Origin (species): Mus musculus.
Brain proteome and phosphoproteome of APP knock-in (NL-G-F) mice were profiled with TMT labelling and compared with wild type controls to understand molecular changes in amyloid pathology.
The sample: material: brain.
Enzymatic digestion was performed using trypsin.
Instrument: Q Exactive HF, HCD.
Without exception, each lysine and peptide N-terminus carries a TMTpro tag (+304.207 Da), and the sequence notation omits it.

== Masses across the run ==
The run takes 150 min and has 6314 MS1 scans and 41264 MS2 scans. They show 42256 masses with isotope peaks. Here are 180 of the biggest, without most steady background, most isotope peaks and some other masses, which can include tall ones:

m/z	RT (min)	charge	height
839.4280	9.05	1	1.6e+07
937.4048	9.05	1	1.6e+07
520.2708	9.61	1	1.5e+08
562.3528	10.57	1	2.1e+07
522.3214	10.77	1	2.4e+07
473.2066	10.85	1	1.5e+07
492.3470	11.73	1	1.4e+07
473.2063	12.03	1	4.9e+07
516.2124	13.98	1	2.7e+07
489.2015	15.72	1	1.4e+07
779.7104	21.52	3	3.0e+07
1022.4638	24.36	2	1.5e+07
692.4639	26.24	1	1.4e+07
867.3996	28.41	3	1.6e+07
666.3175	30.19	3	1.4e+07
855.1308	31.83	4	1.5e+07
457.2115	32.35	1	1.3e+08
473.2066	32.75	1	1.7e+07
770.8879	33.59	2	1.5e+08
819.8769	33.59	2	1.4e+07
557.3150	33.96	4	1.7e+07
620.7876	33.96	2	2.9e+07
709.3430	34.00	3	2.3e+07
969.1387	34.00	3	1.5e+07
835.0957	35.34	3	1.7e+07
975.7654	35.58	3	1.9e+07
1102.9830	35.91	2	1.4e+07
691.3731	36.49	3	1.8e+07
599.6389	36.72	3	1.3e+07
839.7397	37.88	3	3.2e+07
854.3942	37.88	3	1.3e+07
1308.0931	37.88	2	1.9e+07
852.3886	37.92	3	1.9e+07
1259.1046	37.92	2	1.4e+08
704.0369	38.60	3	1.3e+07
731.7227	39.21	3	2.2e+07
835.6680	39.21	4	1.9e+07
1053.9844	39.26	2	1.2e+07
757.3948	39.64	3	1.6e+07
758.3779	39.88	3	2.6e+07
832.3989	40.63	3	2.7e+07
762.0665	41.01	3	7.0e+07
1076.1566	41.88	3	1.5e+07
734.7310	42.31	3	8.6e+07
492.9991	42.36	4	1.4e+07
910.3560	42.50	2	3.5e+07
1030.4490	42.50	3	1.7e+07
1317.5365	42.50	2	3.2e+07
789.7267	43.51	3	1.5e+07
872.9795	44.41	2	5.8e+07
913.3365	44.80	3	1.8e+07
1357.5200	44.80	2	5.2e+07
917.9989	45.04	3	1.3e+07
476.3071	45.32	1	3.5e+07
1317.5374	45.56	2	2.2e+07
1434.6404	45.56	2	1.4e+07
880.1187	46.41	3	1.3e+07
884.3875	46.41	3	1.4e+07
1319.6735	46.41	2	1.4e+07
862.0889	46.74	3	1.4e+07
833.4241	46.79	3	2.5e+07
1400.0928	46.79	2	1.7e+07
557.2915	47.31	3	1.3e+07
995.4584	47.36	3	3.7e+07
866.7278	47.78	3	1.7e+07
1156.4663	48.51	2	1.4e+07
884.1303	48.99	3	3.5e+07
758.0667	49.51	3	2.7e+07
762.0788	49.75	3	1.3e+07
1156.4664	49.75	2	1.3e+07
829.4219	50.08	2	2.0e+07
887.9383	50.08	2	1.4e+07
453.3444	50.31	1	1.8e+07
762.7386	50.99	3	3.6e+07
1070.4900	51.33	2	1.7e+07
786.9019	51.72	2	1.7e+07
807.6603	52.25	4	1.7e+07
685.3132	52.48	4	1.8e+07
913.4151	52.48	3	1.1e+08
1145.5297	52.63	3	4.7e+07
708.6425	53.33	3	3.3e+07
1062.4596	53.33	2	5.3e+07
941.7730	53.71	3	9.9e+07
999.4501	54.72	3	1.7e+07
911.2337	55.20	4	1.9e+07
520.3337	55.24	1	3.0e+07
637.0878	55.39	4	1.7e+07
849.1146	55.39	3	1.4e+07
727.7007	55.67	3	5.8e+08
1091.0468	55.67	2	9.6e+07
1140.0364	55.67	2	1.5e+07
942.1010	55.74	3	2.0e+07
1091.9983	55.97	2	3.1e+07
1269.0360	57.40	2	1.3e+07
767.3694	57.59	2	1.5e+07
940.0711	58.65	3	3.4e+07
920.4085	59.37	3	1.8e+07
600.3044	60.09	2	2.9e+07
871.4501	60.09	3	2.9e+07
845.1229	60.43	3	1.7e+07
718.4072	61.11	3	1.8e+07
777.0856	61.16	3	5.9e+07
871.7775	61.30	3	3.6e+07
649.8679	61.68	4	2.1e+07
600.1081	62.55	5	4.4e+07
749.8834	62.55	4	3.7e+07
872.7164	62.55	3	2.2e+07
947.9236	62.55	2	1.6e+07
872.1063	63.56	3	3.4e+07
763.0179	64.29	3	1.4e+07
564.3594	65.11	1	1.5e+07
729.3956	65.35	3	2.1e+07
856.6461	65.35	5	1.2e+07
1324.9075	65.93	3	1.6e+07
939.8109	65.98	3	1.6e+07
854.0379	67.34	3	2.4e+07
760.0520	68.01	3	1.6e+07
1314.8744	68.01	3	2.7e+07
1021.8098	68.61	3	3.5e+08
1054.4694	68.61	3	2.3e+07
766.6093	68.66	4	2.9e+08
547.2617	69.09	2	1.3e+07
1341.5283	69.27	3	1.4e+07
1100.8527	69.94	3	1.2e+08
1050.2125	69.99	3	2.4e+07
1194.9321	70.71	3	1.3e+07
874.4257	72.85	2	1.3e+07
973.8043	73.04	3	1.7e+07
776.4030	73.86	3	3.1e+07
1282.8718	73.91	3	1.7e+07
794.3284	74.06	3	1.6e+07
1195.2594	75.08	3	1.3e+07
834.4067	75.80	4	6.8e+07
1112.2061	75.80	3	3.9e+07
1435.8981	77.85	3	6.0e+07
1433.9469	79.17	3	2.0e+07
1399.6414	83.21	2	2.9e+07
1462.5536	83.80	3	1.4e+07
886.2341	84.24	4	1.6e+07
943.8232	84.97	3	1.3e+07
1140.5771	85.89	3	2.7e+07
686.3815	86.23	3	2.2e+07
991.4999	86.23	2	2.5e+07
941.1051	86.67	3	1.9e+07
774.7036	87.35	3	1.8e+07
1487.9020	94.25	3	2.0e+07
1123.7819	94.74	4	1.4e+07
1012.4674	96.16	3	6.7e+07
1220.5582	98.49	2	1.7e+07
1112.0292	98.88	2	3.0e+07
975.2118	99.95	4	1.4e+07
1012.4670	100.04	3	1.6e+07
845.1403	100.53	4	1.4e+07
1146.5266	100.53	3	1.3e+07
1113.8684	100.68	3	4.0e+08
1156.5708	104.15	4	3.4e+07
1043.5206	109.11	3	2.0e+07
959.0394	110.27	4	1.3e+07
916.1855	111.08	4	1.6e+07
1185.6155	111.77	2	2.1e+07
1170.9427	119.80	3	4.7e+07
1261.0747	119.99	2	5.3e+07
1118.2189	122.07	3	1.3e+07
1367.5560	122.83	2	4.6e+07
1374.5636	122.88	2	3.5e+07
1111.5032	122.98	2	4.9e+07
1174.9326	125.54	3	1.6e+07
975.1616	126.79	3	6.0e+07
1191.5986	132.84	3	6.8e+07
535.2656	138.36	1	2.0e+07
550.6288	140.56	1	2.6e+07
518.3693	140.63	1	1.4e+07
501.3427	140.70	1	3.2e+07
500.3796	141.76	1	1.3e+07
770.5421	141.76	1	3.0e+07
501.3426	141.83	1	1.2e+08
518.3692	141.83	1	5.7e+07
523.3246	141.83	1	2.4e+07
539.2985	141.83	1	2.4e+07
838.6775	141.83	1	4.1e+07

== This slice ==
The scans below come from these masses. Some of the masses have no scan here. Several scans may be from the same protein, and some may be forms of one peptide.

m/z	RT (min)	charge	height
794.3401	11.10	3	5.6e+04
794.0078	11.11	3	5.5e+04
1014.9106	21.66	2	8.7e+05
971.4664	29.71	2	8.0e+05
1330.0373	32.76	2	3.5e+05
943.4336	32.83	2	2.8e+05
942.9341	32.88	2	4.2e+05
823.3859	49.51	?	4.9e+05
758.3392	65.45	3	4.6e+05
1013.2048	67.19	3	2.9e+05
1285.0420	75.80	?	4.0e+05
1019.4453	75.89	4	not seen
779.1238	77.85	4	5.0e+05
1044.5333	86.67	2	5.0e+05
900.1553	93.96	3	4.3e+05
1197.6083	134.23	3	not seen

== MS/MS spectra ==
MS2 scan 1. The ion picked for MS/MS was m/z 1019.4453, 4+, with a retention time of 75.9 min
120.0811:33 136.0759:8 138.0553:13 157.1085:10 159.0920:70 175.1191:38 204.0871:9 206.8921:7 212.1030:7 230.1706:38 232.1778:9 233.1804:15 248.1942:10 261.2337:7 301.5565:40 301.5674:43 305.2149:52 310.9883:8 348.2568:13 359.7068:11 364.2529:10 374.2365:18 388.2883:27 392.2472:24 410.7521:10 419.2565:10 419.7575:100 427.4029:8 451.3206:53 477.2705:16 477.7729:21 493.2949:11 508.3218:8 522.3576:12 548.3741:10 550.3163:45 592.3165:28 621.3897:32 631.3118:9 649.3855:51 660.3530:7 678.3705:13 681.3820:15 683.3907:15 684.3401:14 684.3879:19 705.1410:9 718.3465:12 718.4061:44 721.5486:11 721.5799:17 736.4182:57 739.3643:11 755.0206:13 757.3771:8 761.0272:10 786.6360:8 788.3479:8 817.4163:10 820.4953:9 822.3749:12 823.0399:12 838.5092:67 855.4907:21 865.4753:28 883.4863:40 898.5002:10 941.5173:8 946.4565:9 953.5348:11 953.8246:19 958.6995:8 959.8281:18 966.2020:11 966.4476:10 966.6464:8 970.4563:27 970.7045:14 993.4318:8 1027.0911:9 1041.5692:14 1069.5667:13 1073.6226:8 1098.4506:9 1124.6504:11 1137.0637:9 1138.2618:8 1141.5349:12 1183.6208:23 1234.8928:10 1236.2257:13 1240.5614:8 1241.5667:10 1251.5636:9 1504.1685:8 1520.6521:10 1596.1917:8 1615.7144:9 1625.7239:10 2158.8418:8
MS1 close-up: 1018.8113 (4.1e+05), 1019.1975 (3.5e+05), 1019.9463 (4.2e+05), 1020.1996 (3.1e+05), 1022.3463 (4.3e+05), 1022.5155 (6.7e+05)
Annotated peaks:
y1: 175.1191
y5: 838.5092
y5 2+: 419.7575
y6: 953.5348
y6 2+: 477.2705
y8: 1183.6208
y8 2+: 592.3165
b1: 392.2472
b2: 493.2949
b3: 550.3163
b4: 649.3855
b5: 736.4182
b6: 883.4863
b7: 1069.5667
y1-H2O: 157.1085
y5-H2O: 820.4953
y5-H2O 2+: 410.7521
y10-H3PO4 2+: 684.3401
y11-H2O 2+: 788.3479
b5-H2O: 718.4061
b6-H2O: 865.4753
a1: 364.2529
a4: 621.3897
a6: 855.4907
a7: 1041.5692
imm. F: 120.0811
imm. W: 159.0920
cleaved tag: 305.2149
y6 2+ 13C: 477.7729
Candidate: STGVSFWTQDS[Phospho]DENEQERQS[Phospho]DTEDGSSKR as its M+1 isotope (less likely); STGVSFWT[Phospho]QDS[Phospho]DENEQERQSDTEDGSSKR as its M+1 isotope (less likely); STGVSFWT[Phospho]QDSDENEQERQS[Phospho]DTEDGSSKR as its M+1 isotope (less likely)
Source protein: Protein phosphatase 1 regulatory subunit 12A (Ppp1r12a, Q9DBR7)

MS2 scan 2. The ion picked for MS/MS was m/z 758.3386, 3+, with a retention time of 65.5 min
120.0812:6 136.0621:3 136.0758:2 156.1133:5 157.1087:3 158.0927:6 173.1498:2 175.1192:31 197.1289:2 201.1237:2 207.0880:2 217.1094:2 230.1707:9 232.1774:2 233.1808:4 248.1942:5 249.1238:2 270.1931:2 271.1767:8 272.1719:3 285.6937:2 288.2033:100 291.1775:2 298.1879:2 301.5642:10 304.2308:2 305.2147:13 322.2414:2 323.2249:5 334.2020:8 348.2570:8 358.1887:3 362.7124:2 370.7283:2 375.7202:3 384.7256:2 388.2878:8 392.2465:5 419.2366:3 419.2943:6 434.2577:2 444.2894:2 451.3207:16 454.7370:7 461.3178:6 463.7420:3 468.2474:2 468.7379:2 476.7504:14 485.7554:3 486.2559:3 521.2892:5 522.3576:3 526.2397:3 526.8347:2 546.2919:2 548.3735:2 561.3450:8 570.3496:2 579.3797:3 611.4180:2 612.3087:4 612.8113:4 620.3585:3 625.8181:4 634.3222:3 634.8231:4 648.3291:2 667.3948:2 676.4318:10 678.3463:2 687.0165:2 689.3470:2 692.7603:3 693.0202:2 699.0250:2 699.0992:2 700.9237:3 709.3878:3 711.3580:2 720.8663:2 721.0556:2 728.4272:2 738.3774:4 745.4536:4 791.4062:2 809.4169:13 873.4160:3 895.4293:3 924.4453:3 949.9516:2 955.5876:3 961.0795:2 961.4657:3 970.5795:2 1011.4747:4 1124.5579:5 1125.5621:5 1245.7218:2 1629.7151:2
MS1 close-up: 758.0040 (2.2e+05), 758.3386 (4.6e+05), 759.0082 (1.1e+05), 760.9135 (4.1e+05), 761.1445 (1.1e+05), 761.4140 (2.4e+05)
Annotated peaks:
y1: 175.1192
y2: 288.2033
y6: 738.3774
y7: 809.4169
y8: 924.4453
y9: 1011.4747
y10: 1124.5579
b1: 461.3178
y1-H2O: 157.1087
y1-NH3: 158.0927
y2-H2O: 270.1931
y2-NH3: 271.1767
y7-H2O: 791.4062
b2-NH3 2+: 291.1775
b3-H3PO4: 667.3948
b3-H3PO4 2+: 334.2020
b4-H3PO4 2+: 384.7256
imm. F: 120.0812
cleaved tag: 305.2147
y10 13C: 1125.5621
Candidate: RHS[Phospho]TS[Phospho]DLSDATFSDIR as its M+1 isotope (highly likely); RHS[Phospho]T[Phospho]SDLSDATFSDIR as its M+1 isotope (less likely)
Source protein: Rho GTPase-activating protein 23 (Arhgap23, Q69ZH9)

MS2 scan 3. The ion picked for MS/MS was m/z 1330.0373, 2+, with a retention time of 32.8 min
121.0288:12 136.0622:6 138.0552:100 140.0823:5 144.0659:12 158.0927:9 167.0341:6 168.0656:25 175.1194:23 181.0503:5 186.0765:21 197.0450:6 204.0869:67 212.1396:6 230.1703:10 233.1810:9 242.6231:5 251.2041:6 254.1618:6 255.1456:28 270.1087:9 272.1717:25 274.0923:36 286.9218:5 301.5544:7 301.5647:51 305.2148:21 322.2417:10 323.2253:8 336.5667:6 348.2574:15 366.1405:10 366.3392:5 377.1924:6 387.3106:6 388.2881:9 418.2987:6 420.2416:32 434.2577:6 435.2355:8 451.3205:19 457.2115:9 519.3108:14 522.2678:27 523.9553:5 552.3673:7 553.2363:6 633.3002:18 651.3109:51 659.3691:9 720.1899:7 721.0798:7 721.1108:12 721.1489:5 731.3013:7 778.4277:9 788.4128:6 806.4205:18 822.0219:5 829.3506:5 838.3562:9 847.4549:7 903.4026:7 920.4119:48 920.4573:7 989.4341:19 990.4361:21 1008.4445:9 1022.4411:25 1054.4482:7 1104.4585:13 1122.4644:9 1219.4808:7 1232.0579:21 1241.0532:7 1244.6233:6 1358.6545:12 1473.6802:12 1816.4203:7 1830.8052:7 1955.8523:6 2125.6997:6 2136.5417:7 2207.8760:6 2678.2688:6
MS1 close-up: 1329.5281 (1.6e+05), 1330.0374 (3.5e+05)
Annotated peaks:
y1: 175.1194
y2: 272.1717
y3: 435.2355
y4: 522.2678
y5: 651.3109
y8: 920.4119
b1: 420.2416
b2: 519.3108
b5: 806.4205
y1-NH3: 158.0927
y2-H2O: 254.1618
y2-NH3: 255.1456
y5-H2O: 633.3002
y9-H3PO4: 989.4341
y10-H3PO4: 1104.4585
y11-H3PO4: 1219.4808
b4-H2O: 659.3691
b5-H2O: 788.4128
b10-H3PO4: 1358.6545
b11-H3PO4: 1473.6802
a5: 778.4277
int(PGD): 270.1087
cleaved tag: 305.2148
y9-H3PO4 13C: 990.4361
Candidate: DVGTEPRS[Phospho]DDDS[Phospho]PGDESYPR as its M+1 isotope (highly likely)
Source protein: Lysosomal-trafficking regulator (Lyst, P97412)

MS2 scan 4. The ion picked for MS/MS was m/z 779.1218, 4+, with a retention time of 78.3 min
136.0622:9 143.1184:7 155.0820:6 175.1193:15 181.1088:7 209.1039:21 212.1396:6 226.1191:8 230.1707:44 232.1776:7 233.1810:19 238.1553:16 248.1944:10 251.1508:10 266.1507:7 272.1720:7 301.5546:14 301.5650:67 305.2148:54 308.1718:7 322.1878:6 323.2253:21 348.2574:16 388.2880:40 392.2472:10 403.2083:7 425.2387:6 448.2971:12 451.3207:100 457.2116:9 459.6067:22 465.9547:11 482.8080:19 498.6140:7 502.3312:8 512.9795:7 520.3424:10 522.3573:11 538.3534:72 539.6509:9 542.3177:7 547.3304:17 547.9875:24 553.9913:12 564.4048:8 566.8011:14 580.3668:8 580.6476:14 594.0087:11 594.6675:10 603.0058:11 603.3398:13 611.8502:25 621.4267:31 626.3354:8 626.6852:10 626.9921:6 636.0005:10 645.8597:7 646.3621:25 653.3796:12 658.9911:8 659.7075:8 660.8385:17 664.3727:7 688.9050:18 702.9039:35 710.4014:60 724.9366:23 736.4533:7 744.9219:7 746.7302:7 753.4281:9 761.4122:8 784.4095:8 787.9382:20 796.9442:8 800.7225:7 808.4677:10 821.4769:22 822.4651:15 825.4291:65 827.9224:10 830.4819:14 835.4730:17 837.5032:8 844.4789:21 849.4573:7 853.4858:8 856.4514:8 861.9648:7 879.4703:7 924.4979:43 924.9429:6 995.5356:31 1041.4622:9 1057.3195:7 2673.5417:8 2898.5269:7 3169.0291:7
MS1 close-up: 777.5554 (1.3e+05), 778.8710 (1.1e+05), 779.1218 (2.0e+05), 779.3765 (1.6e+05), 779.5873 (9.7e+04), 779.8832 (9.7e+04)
Annotated peaks:
y1: 451.3207
y2: 538.3534
y3: 653.3796
y4: 710.4014
y5: 825.4291
y6: 924.4979
y7: 995.5356
y8 2+: 566.8011
b1: 392.2472
b3 2+: 448.2971
b6 2+: 660.8385
y2-H2O: 520.3424
b4-H3PO4 2+: 482.8080
b5-H3PO4 2+: 547.3304
b6-H3PO4 2+: 611.8502
int(HAV): 308.1718
int(LHA): 322.1878
cleaved tag: 305.2148
Candidate: SAKS[Phospho]EESLT[Phospho]S[Phospho]LHAVDGDSK (less likely); SAKS[Phospho]EES[Phospho]LT[Phospho]SLHAVDGDSK (less likely); SAKS[Phospho]EES[Phospho]LTS[Phospho]LHAVDGDSK (less likely)
Source protein: Rho GTPase-activating protein 32 (Arhgap32, Q811P8)

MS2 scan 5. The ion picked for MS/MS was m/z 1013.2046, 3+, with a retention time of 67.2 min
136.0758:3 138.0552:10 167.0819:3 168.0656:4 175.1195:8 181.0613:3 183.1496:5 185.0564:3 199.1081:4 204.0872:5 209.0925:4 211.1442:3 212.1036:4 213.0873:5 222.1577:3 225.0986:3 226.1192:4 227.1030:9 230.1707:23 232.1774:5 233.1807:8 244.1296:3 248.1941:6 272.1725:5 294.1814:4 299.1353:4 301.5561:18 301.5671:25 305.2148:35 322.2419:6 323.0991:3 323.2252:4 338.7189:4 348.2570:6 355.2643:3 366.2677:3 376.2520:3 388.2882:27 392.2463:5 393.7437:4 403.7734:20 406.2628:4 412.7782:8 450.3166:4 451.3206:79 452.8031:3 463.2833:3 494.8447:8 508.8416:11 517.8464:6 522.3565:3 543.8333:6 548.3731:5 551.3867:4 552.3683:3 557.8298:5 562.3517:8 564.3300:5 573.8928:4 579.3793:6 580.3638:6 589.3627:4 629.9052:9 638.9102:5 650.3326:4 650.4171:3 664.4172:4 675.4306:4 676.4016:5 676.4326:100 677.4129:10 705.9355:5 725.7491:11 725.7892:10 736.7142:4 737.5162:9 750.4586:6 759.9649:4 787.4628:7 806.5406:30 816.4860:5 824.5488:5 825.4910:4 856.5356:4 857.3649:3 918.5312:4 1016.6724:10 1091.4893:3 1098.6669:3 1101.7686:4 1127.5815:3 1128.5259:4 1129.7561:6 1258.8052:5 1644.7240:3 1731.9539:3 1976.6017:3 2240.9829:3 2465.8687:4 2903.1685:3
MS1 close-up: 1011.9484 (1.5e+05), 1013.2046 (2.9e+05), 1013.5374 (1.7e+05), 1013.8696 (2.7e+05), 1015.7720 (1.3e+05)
Annotated peaks:
y1: 451.3206
y2: 579.3793
y3: 676.4326
y3 2+: 338.7189
y5: 918.5312
b1: 737.5162
b4 2+: 557.8298
y2-NH3: 562.3517
y4-NH3: 787.4628
b2-H3PO4: 806.5406
b2-H3PO4 2+: 403.7734
b4-H3PO4: 1016.6724
b4-H3PO4 2+: 508.8416
b5-H3PO4: 1129.7561
b6-H3PO4: 1258.8052
b6-H3PO4 2+: 629.9052
b10-H3PO4 2+: 816.4860
cleaved tag: 305.2148
Candidate: KS[Phospho]PLIESTANM[Oxidation]ENNQPQK (almost certain)
Source protein: Protein phosphatase 1 regulatory subunit 12A (Ppp1r12a, Q9DBR7)

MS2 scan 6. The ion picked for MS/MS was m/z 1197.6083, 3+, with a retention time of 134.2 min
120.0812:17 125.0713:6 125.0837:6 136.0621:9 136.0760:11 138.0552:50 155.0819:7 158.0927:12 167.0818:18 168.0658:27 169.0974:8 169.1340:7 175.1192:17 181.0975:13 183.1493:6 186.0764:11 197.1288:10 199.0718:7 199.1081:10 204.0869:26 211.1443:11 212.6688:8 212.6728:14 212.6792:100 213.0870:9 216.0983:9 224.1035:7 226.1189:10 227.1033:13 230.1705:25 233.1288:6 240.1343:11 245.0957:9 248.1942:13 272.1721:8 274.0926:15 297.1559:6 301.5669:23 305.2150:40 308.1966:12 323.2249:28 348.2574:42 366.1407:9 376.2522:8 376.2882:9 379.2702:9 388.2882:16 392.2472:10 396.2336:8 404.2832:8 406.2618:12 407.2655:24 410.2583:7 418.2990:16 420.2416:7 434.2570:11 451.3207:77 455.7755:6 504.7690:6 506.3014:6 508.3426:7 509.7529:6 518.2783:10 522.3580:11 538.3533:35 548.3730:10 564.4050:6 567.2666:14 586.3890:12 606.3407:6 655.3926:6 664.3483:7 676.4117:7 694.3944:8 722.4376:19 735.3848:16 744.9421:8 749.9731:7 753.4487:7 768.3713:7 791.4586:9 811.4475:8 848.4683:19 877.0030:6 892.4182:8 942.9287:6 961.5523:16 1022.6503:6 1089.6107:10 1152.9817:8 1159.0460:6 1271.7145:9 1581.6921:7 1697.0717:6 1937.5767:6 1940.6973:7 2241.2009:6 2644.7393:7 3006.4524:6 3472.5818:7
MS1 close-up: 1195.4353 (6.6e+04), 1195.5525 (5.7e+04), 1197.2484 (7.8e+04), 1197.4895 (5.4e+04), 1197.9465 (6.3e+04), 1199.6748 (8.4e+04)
Annotated peaks:
y1: 451.3207
y2: 538.3533
y4: 722.4376
y7 2+: 567.2666
b1: 434.2570
b3: 664.3483
b4: 735.3848
b5: 848.4683
b6: 961.5523
b7: 1089.6107
y5-H3PO4: 791.4586
y5-H3PO4 2+: 396.2336
y7-H3PO4 2+: 518.2783
b9-H2O: 1271.7145
a1: 406.2618
int(PPL): 308.1966
int(PPLV): 407.2655
cleaved tag: 305.2150
Candidate: ETEALLQSIGISPEPPLVPT[Phospho]PM[Oxidation]S[Phospho]PSSK as its M+1 isotope (about even); ETEALLQSIGIS[Phospho]PEPPLVPTPM[Oxidation]S[Phospho]PSSK as its M+1 isotope (less likely); ETEALLQS[Phospho]IGISPEPPLVPTPM[Oxidation]S[Phospho]PSSK as its M+1 isotope (less likely)
Source protein: Cytoplasmic dynein 1 intermediate chain 1 (Dync1i1, O88485)

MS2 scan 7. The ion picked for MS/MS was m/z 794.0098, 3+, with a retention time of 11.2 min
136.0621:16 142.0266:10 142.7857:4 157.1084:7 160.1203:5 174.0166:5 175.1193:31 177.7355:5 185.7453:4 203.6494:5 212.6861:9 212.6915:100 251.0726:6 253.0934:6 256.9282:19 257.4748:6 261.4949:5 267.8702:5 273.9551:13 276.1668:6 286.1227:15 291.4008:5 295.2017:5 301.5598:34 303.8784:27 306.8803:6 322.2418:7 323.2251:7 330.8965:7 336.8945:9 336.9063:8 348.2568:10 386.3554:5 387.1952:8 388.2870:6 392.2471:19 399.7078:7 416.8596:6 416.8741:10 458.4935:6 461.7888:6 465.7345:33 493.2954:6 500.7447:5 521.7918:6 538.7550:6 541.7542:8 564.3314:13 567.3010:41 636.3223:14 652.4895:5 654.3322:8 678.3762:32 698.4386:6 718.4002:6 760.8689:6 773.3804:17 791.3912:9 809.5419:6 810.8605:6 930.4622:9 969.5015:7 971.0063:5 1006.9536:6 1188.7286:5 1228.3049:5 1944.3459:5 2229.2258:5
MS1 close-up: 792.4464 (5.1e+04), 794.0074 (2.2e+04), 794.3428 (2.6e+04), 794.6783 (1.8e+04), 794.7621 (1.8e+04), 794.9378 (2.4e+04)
Annotated peaks:
y1: 175.1193
y5: 567.3010
b1: 392.2471
b2: 493.2954
b3: 564.3314
b4: 678.3762
b6: 930.4622
b6 2+: 465.7345
y1-H2O: 157.1084
y6-H3PO4: 636.3223
y7-H3PO4: 773.3804
y7-H3PO4 2+: 387.1952
y9-H3PO4: 969.5015
b5-NH3 2+: 399.7078
Candidate: STANHDSES[Phospho]PVHS[Phospho]PSAHR (about even); STANHDS[Phospho]ESPVHS[Phospho]PSAHR (about even)
Source protein: Lysosomal-trafficking regulator (Lyst, P97412)

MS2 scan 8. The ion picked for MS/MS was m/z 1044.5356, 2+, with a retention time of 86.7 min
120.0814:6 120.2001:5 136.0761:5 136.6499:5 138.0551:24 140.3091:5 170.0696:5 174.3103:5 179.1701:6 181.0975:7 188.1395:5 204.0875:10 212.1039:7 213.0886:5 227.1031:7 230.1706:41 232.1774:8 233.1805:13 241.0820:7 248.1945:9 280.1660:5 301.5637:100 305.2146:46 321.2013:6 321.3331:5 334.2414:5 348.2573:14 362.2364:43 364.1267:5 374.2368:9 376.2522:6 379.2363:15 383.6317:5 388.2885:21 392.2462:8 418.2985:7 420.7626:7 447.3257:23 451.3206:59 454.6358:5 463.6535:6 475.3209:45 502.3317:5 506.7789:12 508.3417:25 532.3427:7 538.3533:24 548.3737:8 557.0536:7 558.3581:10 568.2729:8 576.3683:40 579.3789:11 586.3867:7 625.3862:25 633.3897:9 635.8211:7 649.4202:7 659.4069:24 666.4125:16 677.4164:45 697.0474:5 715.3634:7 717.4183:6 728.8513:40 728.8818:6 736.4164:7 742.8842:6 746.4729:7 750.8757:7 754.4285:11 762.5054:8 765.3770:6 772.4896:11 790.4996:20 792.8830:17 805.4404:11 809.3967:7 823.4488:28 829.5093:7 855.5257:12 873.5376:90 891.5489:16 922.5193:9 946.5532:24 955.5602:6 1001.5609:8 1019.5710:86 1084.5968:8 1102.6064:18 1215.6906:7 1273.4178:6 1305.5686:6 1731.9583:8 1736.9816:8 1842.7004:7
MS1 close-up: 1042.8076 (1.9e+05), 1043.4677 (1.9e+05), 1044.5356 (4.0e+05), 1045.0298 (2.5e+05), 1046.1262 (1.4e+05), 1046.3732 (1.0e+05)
Annotated peaks:
y1: 451.3206
y2: 538.3533
y3: 625.3862
y4: 754.4285
b1: 362.2364
b2: 475.3209
b3: 576.3683
b4: 677.4164
b5: 790.4996
y4-H2O: 736.4164
y5-H3PO4: 823.4488
y6-H3PO4: 922.5193
y7-H3PO4: 1019.5710
b3-H2O: 558.3581
b4-H2O: 659.4069
b5-H2O: 772.4896
b6-H3PO4: 873.5376
a1: 334.2414
a2: 447.3257
a3: 548.3737
a4: 649.4202
a5: 762.5054
int(PVS[Phospho]): 364.1267
cleaved tag: 305.2146
Candidate: GLTTLT[Phospho]PVS[Phospho]ESSK (almost certain)
Source protein: Sodium- and chloride-dependent creatine transporter 1 (Slc6a8, Q8VBW1)

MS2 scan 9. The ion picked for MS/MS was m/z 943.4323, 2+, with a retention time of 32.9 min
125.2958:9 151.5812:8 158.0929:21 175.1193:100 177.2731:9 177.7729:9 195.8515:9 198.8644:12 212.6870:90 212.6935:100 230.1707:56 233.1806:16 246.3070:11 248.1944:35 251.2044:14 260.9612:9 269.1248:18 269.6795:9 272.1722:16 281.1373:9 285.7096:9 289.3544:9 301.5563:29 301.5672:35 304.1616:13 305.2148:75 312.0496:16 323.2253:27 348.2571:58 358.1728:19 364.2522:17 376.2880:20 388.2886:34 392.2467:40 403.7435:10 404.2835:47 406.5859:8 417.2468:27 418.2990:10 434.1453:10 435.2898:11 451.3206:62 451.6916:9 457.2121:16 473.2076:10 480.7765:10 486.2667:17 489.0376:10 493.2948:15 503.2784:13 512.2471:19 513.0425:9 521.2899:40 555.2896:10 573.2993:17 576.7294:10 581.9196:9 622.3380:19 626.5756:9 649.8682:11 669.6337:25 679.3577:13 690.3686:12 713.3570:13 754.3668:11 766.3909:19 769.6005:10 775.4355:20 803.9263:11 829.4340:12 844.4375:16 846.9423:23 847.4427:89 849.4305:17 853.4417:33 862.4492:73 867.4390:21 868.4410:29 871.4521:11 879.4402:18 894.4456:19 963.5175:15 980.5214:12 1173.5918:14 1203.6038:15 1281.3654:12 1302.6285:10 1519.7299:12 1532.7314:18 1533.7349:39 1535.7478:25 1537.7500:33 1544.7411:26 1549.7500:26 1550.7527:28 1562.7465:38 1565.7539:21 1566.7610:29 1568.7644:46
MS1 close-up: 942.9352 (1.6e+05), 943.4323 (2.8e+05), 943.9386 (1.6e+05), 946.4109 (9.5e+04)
Annotated peaks:
y1: 175.1193
y2: 304.1616
y3: 417.2468
b1: 392.2467
b2: 521.2899
b3: 622.3380
b4: 679.3577
b5: 766.3909
b6: 867.4390
b7: 980.5214
y1-NH3: 158.0929
y4-H3PO4: 486.2667
y5-H3PO4: 573.2993
b2-H2O: 503.2784
b6-H2O: 849.4305
a1: 364.2522
a2: 493.2948
cleaved tag: 305.2148
b6 13C: 868.4410
Candidate: SETGSTISM[Oxidation]SS[Phospho]LER as its M+1 isotope (highly likely); SETGSTISM[Oxidation]S[Phospho]SLER as its M+1 isotope (less likely)
Source protein: Adhesion G protein-coupled receptor B3 (Adgrb3, Q80ZF8)

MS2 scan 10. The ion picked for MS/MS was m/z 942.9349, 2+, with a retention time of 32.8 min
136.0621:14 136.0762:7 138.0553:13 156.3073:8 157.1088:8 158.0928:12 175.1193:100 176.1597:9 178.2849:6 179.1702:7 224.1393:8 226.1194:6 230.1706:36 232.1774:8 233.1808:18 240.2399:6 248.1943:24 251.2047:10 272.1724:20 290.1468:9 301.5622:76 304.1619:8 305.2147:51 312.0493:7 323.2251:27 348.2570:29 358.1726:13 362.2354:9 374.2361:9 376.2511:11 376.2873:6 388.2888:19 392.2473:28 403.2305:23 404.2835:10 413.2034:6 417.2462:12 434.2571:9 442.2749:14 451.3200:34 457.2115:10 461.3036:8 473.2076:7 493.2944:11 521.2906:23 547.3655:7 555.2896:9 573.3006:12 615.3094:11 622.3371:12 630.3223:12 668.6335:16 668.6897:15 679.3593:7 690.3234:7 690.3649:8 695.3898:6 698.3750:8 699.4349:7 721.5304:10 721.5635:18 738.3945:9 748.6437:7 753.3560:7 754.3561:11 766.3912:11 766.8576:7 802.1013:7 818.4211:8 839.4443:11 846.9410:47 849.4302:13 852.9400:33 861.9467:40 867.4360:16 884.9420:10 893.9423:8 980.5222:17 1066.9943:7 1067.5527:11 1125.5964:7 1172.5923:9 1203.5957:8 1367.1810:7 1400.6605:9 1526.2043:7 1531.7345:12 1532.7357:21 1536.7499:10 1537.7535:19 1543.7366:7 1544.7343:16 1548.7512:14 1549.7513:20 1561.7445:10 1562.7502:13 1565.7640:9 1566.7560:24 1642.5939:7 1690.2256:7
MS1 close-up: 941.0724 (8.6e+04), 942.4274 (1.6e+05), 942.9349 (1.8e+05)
Annotated peaks:
y1: 175.1193
y2: 304.1619
y3: 417.2462
b1: 392.2473
b2: 521.2906
b3: 622.3371
b4: 679.3593
b5: 766.3912
b6: 867.4360
b7: 980.5222
b8: 1067.5527
y1-H2O: 157.1088
y1-NH3: 158.0928
y5-H3PO4: 573.3006
b6-H2O: 849.4302
a2: 493.2944
a5: 738.3945
a6: 839.4443
precursor-H3PO4 2+: 893.9423
cleaved tag: 305.2147
Candidate: SETGSTISM[Oxidation]SS[Phospho]LER (more likely than not); SETGSTISM[Oxidation]S[Phospho]SLER (less likely)
Source protein: Adhesion G protein-coupled receptor B3 (Adgrb3, Q80ZF8)

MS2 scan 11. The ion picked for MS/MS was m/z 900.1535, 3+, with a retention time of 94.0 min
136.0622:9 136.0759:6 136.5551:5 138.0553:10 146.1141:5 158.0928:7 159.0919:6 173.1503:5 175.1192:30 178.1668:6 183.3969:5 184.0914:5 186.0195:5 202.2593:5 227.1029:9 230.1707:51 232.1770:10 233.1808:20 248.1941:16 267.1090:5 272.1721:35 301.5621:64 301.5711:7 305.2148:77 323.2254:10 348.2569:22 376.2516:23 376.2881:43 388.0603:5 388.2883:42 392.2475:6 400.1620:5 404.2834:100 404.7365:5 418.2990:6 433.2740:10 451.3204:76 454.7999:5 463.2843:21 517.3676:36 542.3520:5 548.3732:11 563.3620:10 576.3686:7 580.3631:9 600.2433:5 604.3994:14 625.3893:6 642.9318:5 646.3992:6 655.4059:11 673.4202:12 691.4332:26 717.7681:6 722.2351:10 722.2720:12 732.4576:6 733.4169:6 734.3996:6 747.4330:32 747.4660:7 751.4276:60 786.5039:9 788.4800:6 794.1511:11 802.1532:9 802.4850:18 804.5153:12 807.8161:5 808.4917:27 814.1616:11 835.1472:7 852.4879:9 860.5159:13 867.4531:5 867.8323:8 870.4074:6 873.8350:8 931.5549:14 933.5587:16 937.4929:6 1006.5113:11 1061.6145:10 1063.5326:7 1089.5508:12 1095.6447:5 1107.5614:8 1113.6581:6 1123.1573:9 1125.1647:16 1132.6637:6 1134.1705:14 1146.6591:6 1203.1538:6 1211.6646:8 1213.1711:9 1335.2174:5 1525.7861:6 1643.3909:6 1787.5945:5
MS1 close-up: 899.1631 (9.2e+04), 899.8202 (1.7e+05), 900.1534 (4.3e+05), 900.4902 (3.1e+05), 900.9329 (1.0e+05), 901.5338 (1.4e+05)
Annotated peaks:
y1: 451.3204
y2: 580.3631
y4: 751.4276
y6: 937.4929
b1: 404.2834
b2: 517.3676
b3: 604.3994
b4: 691.4332
b5: 804.5153
b6: 933.5587
b7: 1061.6145
b8 2+: 747.4660
y4-H2O: 733.4169
y4-NH3: 734.3996
y7-H3PO4: 1006.5113
y8-H3PO4: 1107.5614
b4-H2O: 673.4202
b5-H2O: 786.5039
a1: 376.2881
cleaved tag: 305.2148
Candidate: VISSIEQKTS[Phospho]ADGNEK (highly likely); VISSIEQKT[Phospho]SADGNEK (less likely)
Source protein: 14-3-3 protein gamma (Ywhag, P61982)

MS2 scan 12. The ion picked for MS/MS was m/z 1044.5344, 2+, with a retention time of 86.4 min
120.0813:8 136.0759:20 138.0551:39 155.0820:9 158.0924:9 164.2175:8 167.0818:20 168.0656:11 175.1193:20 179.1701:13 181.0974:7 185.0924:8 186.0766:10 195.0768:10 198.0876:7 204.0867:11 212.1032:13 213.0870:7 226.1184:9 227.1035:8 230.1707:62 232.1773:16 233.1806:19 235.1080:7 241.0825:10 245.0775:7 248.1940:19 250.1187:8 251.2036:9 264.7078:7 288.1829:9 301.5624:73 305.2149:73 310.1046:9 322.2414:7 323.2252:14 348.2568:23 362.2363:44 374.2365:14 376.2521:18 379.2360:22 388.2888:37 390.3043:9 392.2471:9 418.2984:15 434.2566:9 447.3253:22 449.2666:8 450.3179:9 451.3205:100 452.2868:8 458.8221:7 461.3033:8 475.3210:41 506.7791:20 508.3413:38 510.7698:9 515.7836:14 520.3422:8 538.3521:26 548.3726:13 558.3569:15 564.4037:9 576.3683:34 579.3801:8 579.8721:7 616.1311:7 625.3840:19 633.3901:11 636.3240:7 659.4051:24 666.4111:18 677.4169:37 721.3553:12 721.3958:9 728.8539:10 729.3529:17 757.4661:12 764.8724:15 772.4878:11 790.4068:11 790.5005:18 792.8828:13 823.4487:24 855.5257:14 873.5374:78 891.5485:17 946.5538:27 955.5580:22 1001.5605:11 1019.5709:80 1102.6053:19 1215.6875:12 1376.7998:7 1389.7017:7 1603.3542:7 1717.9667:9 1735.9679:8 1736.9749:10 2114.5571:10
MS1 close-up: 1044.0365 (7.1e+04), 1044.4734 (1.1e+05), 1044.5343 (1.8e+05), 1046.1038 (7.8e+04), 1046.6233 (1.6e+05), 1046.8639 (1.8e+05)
Same precursor as scan 8 and at about the same time. Shared peaks include that scan's b1, b2, b3, b4, b5, y1, y2 and y3.
Annotated peaks:
y1: 451.3205
y2: 538.3521
y3: 625.3840
b1: 362.2363
b2: 475.3210
b3: 576.3683
b4: 677.4169
b5: 790.5005
y2-H2O: 520.3422
y5-H3PO4: 823.4487
y7-H3PO4: 1019.5709
b3-H2O: 558.3569
b4-H2O: 659.4051
b5-H2O: 772.4878
b6-H3PO4: 873.5374
a2: 447.3253
a3: 548.3726
cleaved tag: 305.2149
Candidate: GLTTLT[Phospho]PVS[Phospho]ESSK (highly likely)
Source protein: Sodium- and chloride-dependent creatine transporter 1 (Slc6a8, Q8VBW1)

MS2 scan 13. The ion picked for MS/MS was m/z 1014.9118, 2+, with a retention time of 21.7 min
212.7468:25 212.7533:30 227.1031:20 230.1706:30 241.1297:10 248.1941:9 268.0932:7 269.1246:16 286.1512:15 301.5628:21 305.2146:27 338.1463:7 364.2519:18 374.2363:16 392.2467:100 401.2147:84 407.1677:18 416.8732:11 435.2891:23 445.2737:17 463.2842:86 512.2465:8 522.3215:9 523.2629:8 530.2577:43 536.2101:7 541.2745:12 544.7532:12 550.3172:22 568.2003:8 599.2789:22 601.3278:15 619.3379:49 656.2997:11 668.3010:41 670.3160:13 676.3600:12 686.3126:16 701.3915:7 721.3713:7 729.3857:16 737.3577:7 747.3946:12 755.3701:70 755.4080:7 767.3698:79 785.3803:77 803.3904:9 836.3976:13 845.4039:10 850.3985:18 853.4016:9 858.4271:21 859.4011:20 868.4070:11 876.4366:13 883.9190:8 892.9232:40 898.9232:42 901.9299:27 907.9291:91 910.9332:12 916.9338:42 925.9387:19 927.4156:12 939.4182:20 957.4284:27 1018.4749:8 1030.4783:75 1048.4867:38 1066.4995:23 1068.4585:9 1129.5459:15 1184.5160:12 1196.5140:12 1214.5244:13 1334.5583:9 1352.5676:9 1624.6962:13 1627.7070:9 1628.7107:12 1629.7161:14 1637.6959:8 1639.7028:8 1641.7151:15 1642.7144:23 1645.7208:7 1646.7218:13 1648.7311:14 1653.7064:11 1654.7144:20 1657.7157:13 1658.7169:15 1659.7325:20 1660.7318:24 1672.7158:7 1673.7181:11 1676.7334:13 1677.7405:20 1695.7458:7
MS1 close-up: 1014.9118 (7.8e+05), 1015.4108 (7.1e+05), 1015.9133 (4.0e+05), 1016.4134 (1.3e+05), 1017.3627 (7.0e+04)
Annotated peaks:
y3: 401.2147
y4: 530.2577
b1: 392.2467
b2: 463.2842
b3: 550.3172
y2-H2O: 227.1031
y4-H2O: 512.2465
y5-H3PO4: 599.2789
y6-H3PO4: 686.3126
y7-H3PO4: 785.3803
y9-H3PO4: 957.4284
y12-H3PO4: 1214.5244
b2-H2O: 445.2737
b4-H3PO4: 619.3379
b5-H3PO4: 676.3600
b6-H3PO4: 747.3946
b7-H3PO4: 876.4366
b9-H3PO4: 1048.4867
a1: 364.2519
a2: 435.2891
a3: 522.3215
cleaved tag: 305.2146
Candidate: SASS[Phospho]GAEGDVSS[Phospho]EREP (highly likely); SASS[Phospho]GAEGDVS[Phospho]SEREP (less likely)
Source protein: D-aminoacyl-tRNA deacylase 1 (Dtd1, Q9DD18)

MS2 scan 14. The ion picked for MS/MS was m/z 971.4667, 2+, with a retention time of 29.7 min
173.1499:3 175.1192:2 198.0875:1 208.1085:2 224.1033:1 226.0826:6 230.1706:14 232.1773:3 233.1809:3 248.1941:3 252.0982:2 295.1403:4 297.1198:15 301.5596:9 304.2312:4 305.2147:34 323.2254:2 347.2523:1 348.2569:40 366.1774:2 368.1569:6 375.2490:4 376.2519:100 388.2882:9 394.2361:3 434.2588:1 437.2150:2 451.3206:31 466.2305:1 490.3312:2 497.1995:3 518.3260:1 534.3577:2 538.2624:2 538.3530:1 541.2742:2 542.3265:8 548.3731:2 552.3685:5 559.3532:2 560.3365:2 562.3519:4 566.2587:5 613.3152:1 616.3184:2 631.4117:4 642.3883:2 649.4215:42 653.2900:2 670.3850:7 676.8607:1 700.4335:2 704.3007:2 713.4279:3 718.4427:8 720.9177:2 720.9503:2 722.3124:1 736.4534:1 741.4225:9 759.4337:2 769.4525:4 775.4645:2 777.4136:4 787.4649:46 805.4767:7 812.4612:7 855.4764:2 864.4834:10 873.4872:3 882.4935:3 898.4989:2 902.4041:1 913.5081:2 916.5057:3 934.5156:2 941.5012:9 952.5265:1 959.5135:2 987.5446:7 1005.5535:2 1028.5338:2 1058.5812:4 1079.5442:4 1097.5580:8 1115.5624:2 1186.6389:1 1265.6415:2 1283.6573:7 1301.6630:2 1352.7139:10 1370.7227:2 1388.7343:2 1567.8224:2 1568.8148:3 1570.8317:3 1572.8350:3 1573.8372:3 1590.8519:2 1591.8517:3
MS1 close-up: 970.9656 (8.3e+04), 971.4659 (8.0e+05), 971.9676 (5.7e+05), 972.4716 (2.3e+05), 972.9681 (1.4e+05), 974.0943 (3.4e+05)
Annotated peaks:
y1: 451.3206
y2: 552.3685
y3: 649.4215
b1: 376.2519
y2-H2O: 534.3577
y3-H2O: 631.4117
y4-H3PO4: 718.4427
y5-H3PO4: 805.4767
y6-H3PO4: 934.5156
y7-H3PO4: 1005.5535
b3-H3PO4: 542.3265
b4-H3PO4: 670.3850
b5-H3PO4: 741.4225
b6-H3PO4: 812.4612
b7-H3PO4: 941.5012
b8-H3PO4: 1028.5338
a1: 348.2569
cleaved tag: 305.2147
Candidate: APS[Phospho]QAAESS[Phospho]PTK (highly likely); APS[Phospho]QAAES[Phospho]SPTK (less likely)
Source protein: RalBP1-associated Eps domain-containing protein 2 (Reps2, Q80XA6)

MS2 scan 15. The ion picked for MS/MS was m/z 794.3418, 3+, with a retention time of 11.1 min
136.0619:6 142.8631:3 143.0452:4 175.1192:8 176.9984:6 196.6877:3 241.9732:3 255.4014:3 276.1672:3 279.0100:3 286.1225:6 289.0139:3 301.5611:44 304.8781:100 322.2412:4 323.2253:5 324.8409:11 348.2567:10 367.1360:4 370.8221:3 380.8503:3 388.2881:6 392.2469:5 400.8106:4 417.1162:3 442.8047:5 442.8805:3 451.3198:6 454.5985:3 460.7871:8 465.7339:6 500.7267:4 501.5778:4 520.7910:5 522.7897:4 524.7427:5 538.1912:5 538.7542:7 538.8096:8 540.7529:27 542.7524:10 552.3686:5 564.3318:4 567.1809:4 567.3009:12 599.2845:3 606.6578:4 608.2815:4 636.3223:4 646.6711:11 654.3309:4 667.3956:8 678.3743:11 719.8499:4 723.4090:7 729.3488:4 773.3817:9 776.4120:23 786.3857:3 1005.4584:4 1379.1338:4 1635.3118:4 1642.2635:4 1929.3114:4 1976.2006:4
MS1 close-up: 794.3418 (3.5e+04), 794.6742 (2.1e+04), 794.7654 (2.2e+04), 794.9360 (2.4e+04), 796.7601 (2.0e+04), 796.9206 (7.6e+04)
Annotated peaks:
y1: 175.1192
y5: 567.3009
b1: 392.2469
b3: 564.3318
b4: 678.3743
b6 2+: 465.7339
y6-H3PO4: 636.3223
y7-H3PO4: 773.3817
b9-H3PO4 2+: 608.2815
Candidate: STANHDSES[Phospho]PVHS[Phospho]PSAHR as its M+1 isotope (about even); STANHDS[Phospho]ESPVHS[Phospho]PSAHR as its M+1 isotope (less likely)
Source protein: Lysosomal-trafficking regulator (Lyst, P97412)

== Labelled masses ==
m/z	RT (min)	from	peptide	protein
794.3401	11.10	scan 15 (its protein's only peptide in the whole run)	STANHDSES[Phospho]PVHS[Phospho]PSAHR as its M+1 isotope (site uncertain)	Lyst (rests on one peptide)
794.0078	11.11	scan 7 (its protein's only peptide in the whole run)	STANHDSES[Phospho]PVHS[Phospho]PSAHR (site uncertain)	Lyst (rests on one peptide)
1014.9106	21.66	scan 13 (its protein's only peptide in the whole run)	SASS[Phospho]GAEGDVSS[Phospho]EREP (site uncertain)	Dtd1 (rests on one peptide)
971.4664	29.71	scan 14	APS[Phospho]QAAESS[Phospho]PTK (site uncertain)	Reps2
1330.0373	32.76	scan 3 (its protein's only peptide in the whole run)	DVGTEPRS[Phospho]DDDS[Phospho]PGDESYPR as its M+1 isotope	Lyst (rests on one peptide)
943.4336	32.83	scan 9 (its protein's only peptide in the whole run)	SETGSTISM[Oxidation]SS[Phospho]LER as its M+1 isotope (site uncertain)	Adgrb3 (rests on one peptide)
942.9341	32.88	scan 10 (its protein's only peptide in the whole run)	SETGSTISM[Oxidation]SS[Phospho]LER (site uncertain)	Adgrb3 (rests on one peptide)
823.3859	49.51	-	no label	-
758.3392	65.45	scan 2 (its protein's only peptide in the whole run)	RHS[Phospho]TS[Phospho]DLSDATFSDIR as its M+1 isotope (site uncertain)	Arhgap23 (rests on one peptide)
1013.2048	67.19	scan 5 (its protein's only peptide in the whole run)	KS[Phospho]PLIESTANM[Oxidation]ENNQPQK	Ppp1r12a (rests on one peptide)
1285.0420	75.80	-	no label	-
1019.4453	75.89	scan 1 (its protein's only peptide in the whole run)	STGVSFWTQDS[Phospho]DENEQERQS[Phospho]DTEDGSSKR as its M+1 isotope (site uncertain)	Ppp1r12a (rests on one peptide)
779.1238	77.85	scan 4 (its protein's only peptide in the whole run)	SAKS[Phospho]EESLT[Phospho]S[Phospho]LHAVDGDSK (site uncertain)	Arhgap32 (rests on one peptide)
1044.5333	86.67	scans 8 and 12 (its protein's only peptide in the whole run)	GLTTLT[Phospho]PVS[Phospho]ESSK	Slc6a8 (rests on one peptide)
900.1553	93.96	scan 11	VISSIEQKTS[Phospho]ADGNEK (site uncertain)	Ywhag
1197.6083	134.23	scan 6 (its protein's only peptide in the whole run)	ETEALLQSIGISPEPPLVPT[Phospho]PM[Oxidation]S[Phospho]PSSK as its M+1 isotope (site uncertain)	Dync1i1 (rests on one peptide)

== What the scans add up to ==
- Scans 1 and 5: 2 peptides of Protein phosphatase 1 regulatory subunit 12A (Ppp1r12a, Q9DBR7). These scans cover residues 298-315 and 851-879 of its 1029 residues.
- Scans 3, 7 and 15: 2 peptides of Lysosomal-trafficking regulator (Lyst, P97412). These scans cover residues 2196-2215 and 2552-2569 of its 3788 residues.